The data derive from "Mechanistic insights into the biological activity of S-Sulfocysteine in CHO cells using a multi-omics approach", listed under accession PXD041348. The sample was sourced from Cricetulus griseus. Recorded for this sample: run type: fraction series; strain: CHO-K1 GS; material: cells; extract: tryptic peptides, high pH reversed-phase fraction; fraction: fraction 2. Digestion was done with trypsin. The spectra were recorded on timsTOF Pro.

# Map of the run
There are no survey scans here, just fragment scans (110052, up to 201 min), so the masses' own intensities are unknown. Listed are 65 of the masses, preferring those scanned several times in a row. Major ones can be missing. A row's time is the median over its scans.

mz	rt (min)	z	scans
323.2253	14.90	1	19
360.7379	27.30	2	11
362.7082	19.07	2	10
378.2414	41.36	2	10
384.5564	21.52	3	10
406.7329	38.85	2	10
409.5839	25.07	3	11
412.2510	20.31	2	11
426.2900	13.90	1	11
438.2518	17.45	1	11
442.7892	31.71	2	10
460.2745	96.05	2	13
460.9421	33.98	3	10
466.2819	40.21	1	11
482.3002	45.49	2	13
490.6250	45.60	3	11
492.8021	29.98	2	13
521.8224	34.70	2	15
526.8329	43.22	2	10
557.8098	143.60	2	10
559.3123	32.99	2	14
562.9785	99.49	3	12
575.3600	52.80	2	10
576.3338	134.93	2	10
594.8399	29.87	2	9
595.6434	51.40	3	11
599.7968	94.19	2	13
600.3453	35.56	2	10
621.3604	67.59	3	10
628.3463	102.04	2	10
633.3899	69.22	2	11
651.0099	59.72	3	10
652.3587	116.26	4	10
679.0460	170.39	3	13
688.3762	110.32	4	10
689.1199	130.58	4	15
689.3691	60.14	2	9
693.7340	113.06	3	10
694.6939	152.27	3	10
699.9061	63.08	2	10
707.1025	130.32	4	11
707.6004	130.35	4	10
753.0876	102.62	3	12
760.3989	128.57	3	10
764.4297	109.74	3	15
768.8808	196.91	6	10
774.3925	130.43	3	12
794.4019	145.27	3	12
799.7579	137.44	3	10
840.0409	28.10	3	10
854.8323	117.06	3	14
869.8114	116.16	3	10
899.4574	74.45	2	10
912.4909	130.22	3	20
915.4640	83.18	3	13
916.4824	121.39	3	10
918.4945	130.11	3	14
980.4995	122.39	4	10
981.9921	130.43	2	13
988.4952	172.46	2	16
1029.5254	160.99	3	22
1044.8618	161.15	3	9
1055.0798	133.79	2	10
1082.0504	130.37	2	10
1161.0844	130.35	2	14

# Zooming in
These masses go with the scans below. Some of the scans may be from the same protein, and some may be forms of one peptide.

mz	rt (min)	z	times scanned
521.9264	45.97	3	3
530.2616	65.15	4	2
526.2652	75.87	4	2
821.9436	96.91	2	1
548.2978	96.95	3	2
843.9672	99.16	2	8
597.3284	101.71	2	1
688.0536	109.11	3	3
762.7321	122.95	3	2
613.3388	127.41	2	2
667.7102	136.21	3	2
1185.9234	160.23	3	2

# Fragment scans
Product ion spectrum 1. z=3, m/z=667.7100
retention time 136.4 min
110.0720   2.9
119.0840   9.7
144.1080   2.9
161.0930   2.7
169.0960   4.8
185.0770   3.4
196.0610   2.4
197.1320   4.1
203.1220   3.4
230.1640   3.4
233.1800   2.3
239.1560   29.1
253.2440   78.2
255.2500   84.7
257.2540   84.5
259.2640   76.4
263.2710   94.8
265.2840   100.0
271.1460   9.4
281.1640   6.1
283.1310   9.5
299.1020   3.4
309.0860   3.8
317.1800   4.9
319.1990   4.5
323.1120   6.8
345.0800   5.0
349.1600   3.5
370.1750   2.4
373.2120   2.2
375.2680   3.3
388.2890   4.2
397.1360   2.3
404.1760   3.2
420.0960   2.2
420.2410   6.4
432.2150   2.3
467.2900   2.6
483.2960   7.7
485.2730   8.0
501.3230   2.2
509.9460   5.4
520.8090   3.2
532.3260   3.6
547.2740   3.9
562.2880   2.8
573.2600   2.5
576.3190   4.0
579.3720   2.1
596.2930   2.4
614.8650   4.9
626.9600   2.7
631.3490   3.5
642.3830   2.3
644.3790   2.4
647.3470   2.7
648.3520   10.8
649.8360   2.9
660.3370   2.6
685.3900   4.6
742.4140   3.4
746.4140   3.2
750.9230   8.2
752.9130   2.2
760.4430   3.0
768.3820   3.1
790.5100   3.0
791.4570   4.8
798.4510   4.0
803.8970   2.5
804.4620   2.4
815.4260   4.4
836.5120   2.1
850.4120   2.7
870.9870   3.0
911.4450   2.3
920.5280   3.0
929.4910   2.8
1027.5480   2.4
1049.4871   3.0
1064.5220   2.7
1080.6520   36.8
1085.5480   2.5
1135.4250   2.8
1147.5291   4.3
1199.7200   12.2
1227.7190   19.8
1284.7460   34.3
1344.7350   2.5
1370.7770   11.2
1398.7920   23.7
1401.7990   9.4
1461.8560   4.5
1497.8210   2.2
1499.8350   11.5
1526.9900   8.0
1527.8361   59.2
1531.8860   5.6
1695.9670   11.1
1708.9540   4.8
Proposed peptide: [TMTpro]-DIDK[TMTpro]FGNEITQL, highly likely, 95%
Ions assigned:
ion	m/z
b1	420.24
b4-NH3²⁺	532.33
b3	648.35
y11²⁺	791.46
b4	1080.65
b5	1227.72
b6	1284.75
b7	1398.79
a8	1499.84
b8	1527.84

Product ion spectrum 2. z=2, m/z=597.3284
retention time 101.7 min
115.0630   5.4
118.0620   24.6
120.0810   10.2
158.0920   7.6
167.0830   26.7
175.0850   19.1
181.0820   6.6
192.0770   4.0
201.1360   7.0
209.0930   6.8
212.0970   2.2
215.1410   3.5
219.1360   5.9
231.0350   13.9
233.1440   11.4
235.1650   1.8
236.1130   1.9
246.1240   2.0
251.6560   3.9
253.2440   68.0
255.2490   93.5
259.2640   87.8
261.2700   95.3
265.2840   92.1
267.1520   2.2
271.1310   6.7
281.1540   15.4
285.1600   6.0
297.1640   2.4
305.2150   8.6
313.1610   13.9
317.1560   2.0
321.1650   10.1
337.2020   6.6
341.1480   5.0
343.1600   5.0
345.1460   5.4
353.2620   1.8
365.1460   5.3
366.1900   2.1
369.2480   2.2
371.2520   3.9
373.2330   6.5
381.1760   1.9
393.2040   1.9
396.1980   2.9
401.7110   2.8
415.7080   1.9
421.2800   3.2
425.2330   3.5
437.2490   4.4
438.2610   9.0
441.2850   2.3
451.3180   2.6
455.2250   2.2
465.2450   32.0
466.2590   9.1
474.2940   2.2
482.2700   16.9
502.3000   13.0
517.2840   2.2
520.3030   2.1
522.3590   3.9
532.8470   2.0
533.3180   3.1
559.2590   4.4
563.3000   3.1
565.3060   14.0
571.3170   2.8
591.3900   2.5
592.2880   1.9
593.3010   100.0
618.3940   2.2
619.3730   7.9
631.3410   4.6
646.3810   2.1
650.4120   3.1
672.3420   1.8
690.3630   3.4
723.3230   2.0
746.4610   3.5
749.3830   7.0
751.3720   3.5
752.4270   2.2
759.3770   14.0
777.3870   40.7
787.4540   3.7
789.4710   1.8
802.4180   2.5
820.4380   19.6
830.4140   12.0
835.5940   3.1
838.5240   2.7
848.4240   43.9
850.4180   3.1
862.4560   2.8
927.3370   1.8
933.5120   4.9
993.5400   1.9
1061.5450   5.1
Proposed peptide: [TMTpro]-C[Carbamidomethyl]QPSAITL, highly likely, 90%
Ions assigned:
ion	m/z
y2-H2O	215.14
intact tag	305.22
a1	437.25
b1	465.25
a2	565.31
b2	593.30
b3-H2O	672.34
b3	690.36
b4-H2O	759.38
b4	777.39
b5-H2O	830.41
b5	848.42

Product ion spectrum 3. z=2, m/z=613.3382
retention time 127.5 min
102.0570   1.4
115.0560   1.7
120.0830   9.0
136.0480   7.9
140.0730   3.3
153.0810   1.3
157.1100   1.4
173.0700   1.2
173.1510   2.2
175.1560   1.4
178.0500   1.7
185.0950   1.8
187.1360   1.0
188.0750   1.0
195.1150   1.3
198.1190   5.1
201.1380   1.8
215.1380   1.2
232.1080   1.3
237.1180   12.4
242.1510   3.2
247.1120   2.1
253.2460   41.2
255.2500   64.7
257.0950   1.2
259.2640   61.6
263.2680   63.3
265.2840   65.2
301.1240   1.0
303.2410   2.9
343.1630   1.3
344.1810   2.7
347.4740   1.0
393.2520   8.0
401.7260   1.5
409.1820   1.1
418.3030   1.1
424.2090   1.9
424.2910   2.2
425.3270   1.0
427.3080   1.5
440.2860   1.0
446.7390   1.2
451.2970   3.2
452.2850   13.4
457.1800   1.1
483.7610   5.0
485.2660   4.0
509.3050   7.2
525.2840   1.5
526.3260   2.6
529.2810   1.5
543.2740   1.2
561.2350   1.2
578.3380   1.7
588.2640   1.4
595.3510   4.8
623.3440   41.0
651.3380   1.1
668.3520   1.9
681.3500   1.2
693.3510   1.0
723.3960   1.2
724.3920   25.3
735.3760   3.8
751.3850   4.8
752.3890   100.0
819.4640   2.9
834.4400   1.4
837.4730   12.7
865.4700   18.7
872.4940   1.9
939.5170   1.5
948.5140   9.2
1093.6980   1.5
Compared with scan 1, the neutral mass is about 775.45 Da lighter. Moved by the same mass: that scan's b6 to 509.31 (b2 here), b7 to 623.34 (b3 here), b8 to 752.39 (b4 here).
Proposed peptide: [TMTpro]-FGNEITQL, highly likely, 95%
Ions assigned:
ion	m/z
F immonium	120.08
y2-H2O	242.15
y3-NH3	344.18
a1	424.29
b1	452.29
b2	509.31
a3	595.35
b3	623.34
a4	724.39
b4-NH3	735.38
b4	752.39
a5	837.47
b5	865.47
b6-H2O	948.51

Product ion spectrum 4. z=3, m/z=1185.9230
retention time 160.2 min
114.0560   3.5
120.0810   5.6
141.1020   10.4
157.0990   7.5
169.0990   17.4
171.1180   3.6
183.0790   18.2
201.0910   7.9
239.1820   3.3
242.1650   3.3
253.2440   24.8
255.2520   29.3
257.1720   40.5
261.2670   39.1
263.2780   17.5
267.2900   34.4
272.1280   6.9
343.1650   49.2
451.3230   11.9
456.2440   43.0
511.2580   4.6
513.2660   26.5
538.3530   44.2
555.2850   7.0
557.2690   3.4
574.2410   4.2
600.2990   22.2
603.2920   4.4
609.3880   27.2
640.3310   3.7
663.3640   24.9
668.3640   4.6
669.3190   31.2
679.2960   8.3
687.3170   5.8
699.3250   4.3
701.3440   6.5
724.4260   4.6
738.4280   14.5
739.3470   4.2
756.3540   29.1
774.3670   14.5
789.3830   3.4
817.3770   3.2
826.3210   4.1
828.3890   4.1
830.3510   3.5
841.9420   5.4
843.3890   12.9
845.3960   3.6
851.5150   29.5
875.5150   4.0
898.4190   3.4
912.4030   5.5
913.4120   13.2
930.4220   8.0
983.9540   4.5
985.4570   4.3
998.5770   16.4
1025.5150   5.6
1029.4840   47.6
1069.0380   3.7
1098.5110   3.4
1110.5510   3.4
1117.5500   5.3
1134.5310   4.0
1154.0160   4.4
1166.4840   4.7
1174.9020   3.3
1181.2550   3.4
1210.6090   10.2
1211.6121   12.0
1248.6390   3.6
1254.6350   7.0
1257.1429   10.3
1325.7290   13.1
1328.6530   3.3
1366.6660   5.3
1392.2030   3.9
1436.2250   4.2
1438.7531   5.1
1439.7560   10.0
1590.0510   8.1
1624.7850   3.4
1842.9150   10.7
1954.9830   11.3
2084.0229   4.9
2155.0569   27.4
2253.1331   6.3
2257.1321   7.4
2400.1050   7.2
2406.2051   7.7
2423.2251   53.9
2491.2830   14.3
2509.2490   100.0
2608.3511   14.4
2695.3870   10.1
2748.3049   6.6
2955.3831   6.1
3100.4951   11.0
Proposed peptide: [Acetyl]-ASAALGSSSSSVSPAVAELC[Carbamidomethyl]QNNPETFLEASK[TMTpro], almost certain, 99%
Ions assigned:
ion	m/z
b1	114.06
F immonium	120.08
b2-H2O	183.08
b2	201.09
b3	272.13
b4	343.17
y1	451.32
b5	456.24
b6	513.27
y2	538.35
b7	600.30
y3	609.39
y9²⁺	663.36
b8-H2O	669.32
y4	738.43
b9-H2O	756.35
b9	774.37
b10-H2O	843.39
y5	851.52
b11-H2O	930.42
y6	998.58
b12-H2O	1029.48
y16-H2O²⁺	1069.04
b13	1134.53
y19²⁺	1211.61
y9	1325.73
y10	1439.76
y14	1954.98
y15	2084.02
y16	2155.06
y20-H2O	2491.28
y20	2509.25
y21	2608.35
y22	2695.39
y27	3100.50

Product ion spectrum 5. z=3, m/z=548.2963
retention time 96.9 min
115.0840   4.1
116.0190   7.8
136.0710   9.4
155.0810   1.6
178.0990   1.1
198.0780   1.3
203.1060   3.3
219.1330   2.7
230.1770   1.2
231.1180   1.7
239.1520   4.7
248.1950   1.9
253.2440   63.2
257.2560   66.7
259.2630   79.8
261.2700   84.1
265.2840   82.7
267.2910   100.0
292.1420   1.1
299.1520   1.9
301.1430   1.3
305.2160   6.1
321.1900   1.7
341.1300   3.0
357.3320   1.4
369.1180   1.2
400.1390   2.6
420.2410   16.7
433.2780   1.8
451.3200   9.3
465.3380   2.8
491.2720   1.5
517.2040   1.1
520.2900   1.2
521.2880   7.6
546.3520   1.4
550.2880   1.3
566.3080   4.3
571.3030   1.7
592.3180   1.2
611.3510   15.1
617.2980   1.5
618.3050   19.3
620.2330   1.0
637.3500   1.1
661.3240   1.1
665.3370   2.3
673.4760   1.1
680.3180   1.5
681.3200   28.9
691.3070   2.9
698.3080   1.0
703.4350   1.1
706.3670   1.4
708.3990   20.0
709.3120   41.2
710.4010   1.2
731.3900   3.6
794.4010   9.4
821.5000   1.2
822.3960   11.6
Proposed peptide: [TMTpro]-DEC[Carbamidomethyl]LLPC[Carbamidomethyl]K[TMTpro], almost certain, 99%
Ions assigned:
ion	m/z
intact tag	305.22
b1	420.24
y1	451.32
a2	521.29
y2	611.35
a3	681.32
b3-H2O	691.31
y3	708.40
b3	709.31
a4	794.40
b4	822.40

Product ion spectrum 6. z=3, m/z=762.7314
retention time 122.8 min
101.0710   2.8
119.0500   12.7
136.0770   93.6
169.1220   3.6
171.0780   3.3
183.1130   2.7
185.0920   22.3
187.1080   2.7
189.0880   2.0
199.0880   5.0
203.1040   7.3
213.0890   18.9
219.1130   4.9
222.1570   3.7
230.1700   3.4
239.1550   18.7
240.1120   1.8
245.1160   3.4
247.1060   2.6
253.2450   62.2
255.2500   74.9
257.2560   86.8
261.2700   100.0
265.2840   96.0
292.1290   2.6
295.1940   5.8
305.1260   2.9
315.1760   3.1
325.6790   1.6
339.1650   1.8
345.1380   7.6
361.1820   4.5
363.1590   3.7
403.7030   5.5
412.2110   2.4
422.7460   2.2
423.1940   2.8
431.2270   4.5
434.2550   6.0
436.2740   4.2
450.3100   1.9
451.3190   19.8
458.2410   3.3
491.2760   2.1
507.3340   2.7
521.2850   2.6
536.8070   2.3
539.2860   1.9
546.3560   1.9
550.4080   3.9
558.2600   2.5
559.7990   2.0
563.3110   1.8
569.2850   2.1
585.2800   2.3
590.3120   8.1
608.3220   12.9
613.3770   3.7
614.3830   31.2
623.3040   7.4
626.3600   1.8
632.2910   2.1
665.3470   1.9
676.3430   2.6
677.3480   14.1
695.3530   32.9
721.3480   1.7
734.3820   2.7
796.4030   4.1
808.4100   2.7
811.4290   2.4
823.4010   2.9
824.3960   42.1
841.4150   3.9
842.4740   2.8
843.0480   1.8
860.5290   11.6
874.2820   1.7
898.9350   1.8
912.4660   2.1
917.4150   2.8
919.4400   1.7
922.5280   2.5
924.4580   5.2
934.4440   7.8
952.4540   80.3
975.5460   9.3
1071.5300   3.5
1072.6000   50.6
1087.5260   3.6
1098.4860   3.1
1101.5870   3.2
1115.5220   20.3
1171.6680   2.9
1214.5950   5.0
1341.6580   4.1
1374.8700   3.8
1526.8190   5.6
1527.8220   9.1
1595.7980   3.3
Proposed peptide: [TMTpro]-ESSSEQYVPDVFYK[TMTpro], almost certain, 99%
Ions assigned:
ion	m/z
Q immonium	101.07
Y immonium	136.08
internal-SEQ	345.14
b1	434.26
y1	451.32
b2	521.29
y6²⁺	536.81
b3-H2O	590.31
b3	608.32
y2	614.38
b4-H2O	677.35
b4	695.35
a5	796.40
b5	824.40
y4	860.53
a6	924.46
b6-H2O	934.44
b6	952.45
y5	975.55
y6	1072.60
a7	1087.53
b7-NH3	1098.49
b7	1115.52
y7	1171.67
b8	1214.60

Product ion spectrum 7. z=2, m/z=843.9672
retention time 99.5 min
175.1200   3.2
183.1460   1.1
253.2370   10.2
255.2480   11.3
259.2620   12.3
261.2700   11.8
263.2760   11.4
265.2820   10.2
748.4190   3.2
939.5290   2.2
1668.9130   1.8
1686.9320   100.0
Proposed peptide: [TMTpro]-SGEAVPEGPLGTLR, about even, 60%; or other, about even, 40%
Ions assigned:
ion	m/z
y1	175.12
b5	748.42
y9	939.53
precursor	1686.93

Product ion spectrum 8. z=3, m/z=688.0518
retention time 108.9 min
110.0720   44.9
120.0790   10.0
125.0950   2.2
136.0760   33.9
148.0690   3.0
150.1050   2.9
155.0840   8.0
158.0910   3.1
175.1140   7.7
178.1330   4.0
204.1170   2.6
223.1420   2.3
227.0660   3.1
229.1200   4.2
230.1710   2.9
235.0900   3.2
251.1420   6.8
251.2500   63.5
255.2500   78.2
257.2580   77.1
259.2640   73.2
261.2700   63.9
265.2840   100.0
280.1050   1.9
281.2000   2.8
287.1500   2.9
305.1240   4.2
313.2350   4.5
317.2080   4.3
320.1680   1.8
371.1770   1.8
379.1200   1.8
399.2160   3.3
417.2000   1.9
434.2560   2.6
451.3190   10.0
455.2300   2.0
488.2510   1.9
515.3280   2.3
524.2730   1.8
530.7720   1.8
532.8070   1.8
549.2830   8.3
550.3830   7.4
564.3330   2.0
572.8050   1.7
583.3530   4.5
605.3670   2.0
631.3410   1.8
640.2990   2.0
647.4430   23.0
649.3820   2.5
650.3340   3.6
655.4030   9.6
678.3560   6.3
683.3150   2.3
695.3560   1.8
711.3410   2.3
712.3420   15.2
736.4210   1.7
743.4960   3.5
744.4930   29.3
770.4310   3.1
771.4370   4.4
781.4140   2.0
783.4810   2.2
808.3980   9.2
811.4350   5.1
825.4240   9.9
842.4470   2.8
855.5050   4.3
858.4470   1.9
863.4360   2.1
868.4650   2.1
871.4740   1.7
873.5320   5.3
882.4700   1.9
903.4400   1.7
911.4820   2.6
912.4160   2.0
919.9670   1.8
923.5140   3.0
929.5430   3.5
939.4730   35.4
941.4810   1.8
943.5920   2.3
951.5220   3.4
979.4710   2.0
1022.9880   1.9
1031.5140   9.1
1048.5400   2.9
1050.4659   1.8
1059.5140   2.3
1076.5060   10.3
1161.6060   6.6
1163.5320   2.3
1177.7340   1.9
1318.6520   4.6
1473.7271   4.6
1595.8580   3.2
Proposed peptide: [TMTpro]-EDYLNHLEPPVK[TMTpro], almost certain, 99%
Ions assigned:
ion	m/z
H immonium	110.07
Y immonium	136.08
b1	434.26
y1	451.32
b2	549.28
y2	550.38
y3	647.44
b3	712.34
y4	744.49
b4	825.42
y5	873.53
a5	911.48
b5	939.47
b6-NH3	1059.51
b8	1318.65

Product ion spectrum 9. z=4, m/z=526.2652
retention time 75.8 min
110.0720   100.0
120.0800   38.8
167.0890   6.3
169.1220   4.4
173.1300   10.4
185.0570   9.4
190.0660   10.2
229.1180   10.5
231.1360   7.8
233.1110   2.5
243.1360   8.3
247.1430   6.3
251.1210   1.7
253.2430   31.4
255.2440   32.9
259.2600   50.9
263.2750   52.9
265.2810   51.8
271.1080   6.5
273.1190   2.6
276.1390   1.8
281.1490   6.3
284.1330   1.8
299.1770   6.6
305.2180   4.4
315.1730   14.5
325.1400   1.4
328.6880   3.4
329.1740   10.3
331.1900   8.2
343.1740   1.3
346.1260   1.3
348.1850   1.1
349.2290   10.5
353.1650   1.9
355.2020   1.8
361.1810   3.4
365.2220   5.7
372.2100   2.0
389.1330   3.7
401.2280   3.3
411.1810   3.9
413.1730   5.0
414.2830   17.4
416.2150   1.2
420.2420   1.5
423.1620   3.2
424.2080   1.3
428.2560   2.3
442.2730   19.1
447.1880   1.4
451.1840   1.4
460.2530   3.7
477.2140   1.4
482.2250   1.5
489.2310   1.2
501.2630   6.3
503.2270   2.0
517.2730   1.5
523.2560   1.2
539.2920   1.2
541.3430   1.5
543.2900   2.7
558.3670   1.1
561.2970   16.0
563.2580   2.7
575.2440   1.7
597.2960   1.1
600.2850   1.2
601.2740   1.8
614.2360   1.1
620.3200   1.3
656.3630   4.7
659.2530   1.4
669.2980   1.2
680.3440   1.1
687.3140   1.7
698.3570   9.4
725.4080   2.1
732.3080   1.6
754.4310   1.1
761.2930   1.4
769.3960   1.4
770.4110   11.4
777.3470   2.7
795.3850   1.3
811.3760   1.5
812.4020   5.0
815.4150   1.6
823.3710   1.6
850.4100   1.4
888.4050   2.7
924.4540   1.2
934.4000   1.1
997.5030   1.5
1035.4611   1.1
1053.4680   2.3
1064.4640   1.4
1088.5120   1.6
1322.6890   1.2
Proposed peptide: [TMTpro]-HVDNIMFENHTVADR, almost certain, 99%
Ions assigned:
ion	m/z
H immonium	110.07
F immonium	120.08
y2-NH3	273.12
y5²⁺	281.15
b3²⁺	328.69
y3-H2O	343.17
y3	361.18
a1	414.28
b1	442.27
y4	460.25
b2	541.34
y5-H2O	543.29
y5	561.30
y10-H2O²⁺	601.27
b3	656.36
y6-H2O	680.34
y6	698.36
b4	770.41
y7-NH3	795.39
y7	812.40
b6-NH3	997.50
y9	1088.51

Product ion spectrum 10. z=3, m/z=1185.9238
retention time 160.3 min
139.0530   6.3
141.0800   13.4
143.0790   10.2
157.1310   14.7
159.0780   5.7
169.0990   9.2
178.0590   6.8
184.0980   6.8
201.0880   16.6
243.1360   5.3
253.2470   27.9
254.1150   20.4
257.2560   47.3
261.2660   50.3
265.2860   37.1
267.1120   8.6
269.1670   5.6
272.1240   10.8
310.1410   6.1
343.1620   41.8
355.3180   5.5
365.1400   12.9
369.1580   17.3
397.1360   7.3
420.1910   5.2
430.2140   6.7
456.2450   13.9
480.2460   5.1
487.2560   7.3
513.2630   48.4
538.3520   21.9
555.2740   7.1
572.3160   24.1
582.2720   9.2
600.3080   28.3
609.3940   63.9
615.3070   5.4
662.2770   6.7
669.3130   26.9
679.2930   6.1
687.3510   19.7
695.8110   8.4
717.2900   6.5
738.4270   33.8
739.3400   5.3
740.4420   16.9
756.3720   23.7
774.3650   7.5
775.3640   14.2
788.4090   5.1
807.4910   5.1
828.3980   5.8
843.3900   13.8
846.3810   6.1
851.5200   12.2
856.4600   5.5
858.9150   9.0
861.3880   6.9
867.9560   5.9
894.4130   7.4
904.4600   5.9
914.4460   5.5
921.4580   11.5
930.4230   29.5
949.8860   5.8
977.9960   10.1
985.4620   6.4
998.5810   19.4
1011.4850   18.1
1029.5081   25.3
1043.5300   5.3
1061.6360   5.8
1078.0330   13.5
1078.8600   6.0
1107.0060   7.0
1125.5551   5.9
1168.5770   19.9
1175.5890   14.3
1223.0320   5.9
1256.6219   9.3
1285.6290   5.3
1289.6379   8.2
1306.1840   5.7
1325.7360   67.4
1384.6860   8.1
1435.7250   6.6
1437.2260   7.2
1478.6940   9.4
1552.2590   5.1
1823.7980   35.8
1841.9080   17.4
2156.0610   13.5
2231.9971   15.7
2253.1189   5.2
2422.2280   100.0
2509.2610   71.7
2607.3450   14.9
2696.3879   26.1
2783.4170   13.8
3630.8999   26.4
The same precursor as scan 4 and at about the same time. Shared peaks include that scan's b9, y2, y3, y4, y5, y6, y9 and y20.
Proposed peptide: [Acetyl]-ASAALGSSSSSVSPAVAELC[Carbamidomethyl]QNNPETFLEASK[TMTpro], almost certain, 99%
Ions assigned:
ion	m/z
internal-SA	159.08
internal-PA	169.10
b2	201.09
internal-EL	243.14
b3-H2O	254.12
b3	272.12
b4	343.16
b5	456.25
b6	513.26
y2	538.35
b7	600.31
y3	609.39
b8-H2O	669.31
y4	738.43
b9	774.37
b10-H2O	843.39
y5	851.52
b10	861.39
y13²⁺	921.46
b11-H2O	930.42
y14²⁺	978.00
y6	998.58
y16²⁺	1078.03
y9	1325.74
y13	1841.91
y19	2422.23
y20	2509.26

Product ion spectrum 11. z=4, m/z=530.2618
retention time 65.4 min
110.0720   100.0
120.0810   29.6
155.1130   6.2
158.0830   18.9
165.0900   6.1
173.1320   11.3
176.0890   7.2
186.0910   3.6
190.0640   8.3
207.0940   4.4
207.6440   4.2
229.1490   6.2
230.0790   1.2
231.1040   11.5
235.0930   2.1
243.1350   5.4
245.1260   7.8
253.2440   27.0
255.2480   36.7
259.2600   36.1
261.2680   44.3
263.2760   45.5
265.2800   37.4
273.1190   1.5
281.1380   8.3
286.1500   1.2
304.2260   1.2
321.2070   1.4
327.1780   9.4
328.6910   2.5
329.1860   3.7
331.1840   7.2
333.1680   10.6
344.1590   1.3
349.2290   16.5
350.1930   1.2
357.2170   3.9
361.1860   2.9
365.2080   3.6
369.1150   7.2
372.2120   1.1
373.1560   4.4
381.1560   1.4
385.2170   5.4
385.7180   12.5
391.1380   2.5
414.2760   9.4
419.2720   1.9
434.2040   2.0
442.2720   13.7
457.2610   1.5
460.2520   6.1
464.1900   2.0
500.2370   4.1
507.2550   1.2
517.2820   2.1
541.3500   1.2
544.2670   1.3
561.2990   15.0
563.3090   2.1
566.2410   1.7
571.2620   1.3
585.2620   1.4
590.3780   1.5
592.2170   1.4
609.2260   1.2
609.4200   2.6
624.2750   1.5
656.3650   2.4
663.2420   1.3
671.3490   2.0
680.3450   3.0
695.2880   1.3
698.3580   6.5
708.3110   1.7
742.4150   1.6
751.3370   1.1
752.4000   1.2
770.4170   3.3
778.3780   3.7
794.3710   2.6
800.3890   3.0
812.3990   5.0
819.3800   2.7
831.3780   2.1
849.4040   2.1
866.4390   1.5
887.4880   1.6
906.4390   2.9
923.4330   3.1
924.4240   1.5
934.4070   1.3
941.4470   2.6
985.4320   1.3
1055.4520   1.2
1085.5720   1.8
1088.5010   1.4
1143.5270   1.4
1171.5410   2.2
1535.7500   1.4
Against scan 9, this peptide measures about 15.99 Da heavier. The peaks in common include scan 9's b3²⁺, b4, y3, y4, y5, y6, y7 and y9.
Proposed peptide: [TMTpro]-HVDNIM[Oxidation]FENHTVADR, almost certain, 99%
Ions assigned:
ion	m/z
H immonium	110.07
F immonium	120.08
y2-NH3	273.12
b3²⁺	328.69
y3-NH3	344.16
y3	361.19
a1	414.28
b1	442.27
y4	460.25
b6-NH3²⁺	507.26
b2	541.35
y5-NH3	544.27
y5	561.30
b3	656.37
y6-H2O	680.35
y6	698.36
a4	742.42
b4-H2O	752.40
b4	770.42
y7	812.40
b13-NH3²⁺	906.44
y8-H2O	923.43
y8-NH3	924.42
y8	941.45
y9	1088.50

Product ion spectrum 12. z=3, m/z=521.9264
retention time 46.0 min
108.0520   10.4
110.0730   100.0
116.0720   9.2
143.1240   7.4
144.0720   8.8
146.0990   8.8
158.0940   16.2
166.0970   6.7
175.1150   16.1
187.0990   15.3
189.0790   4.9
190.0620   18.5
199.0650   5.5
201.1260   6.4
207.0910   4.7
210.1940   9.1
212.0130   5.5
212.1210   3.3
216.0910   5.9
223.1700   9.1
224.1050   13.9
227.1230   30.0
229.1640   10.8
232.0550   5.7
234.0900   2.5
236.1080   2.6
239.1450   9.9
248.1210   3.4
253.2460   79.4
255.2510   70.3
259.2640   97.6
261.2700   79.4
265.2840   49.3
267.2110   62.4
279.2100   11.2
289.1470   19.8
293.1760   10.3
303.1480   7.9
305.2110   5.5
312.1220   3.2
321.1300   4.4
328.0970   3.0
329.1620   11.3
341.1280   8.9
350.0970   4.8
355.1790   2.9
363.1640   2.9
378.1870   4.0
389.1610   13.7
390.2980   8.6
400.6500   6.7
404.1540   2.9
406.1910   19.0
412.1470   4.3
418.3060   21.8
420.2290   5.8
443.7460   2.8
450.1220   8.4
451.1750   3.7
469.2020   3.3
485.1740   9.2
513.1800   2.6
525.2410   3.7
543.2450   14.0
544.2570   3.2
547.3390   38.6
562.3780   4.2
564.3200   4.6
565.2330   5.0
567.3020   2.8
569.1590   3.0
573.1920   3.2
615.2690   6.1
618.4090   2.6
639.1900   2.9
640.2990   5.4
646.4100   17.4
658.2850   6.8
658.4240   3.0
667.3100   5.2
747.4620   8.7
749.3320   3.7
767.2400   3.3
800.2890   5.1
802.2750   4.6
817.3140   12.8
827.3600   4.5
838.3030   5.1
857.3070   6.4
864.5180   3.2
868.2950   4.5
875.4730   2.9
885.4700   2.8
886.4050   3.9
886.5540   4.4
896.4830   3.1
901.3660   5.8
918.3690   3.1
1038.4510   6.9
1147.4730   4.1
Proposed peptide: [TMTpro]-IEVTC[Carbamidomethyl]NHC[Carbamidomethyl]AR, almost certain, 99%
Ions assigned:
ion	m/z
H immonium	110.07
y1-NH3	158.09
y3-NH3	389.16
a1	390.30
y6-NH3²⁺	400.65
y3	406.19
b1	418.31
y7-NH3²⁺	451.18
y4	543.25
b2	547.34
y9-NH3²⁺	565.23
a3	618.41
b3	646.41
b4	747.46
y6-NH3	800.29
y6	817.31
y7	918.37

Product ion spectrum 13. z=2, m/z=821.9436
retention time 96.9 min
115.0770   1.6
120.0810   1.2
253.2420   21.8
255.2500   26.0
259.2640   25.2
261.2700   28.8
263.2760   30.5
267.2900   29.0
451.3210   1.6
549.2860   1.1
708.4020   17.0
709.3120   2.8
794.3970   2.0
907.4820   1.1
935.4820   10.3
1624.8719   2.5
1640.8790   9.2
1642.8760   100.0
The same neutral mass as scan 5, in a different charge state and at about the same time. Recurring here: that scan's b3, y1 and y3.
Proposed peptide: [TMTpro]-DEC[Carbamidomethyl]LLPC[Carbamidomethyl]K[TMTpro], highly likely, 90%
Ions assigned:
ion	m/z
y1	451.32
b2	549.29
y3	708.40
b3	709.31
a5	907.48
b5	935.48
precursor	1642.88

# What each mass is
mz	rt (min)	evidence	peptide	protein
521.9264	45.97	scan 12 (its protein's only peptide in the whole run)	[TMTpro]-IEVTC[Carbamidomethyl]NHC[Carbamidomethyl]AR	Zinc finger protein 687 (A0A2Z6M2Z2) (rests on one peptide)
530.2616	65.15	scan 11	[TMTpro]-HVDNIM[Oxidation]FENHTVADR	Nploc4
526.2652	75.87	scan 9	[TMTpro]-HVDNIMFENHTVADR	Nploc4
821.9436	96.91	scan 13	[TMTpro]-DEC[Carbamidomethyl]LLPC[Carbamidomethyl]K[TMTpro]	Nploc4
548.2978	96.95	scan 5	[TMTpro]-DEC[Carbamidomethyl]LLPC[Carbamidomethyl]K[TMTpro]	Nploc4
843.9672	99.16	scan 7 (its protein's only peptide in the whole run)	[TMTpro]-SGEAVPEGPLGTLR (uncertain)	Elp5, if the peptide is right (rests on one peptide)
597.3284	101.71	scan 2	[TMTpro]-C[Carbamidomethyl]QPSAITL	Nploc4
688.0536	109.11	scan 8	[TMTpro]-EDYLNHLEPPVK[TMTpro]	Nploc4
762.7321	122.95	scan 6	[TMTpro]-ESSSEQYVPDVFYK[TMTpro]	Nploc4
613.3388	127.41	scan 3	[TMTpro]-FGNEITQL	Nploc4
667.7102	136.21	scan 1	[TMTpro]-DIDK[TMTpro]FGNEITQL	Nploc4
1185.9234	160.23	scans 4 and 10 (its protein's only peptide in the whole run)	[Acetyl]-ASAALGSSSSSVSPAVAELC[Carbamidomethyl]QNNPETFLEASK[TMTpro]	Ngly1 (rests on one peptide)

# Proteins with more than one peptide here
- Scans 1, 2, 3, 5, 6, 8, 9, 11 and 13: 7 peptides of Nuclear protein localization protein 4 homolog (Nploc4, A0A8C2LCJ9). These scans cover residues 149-160, 208-215, 222-236, 397-404 and 414-439 of its 608 residues.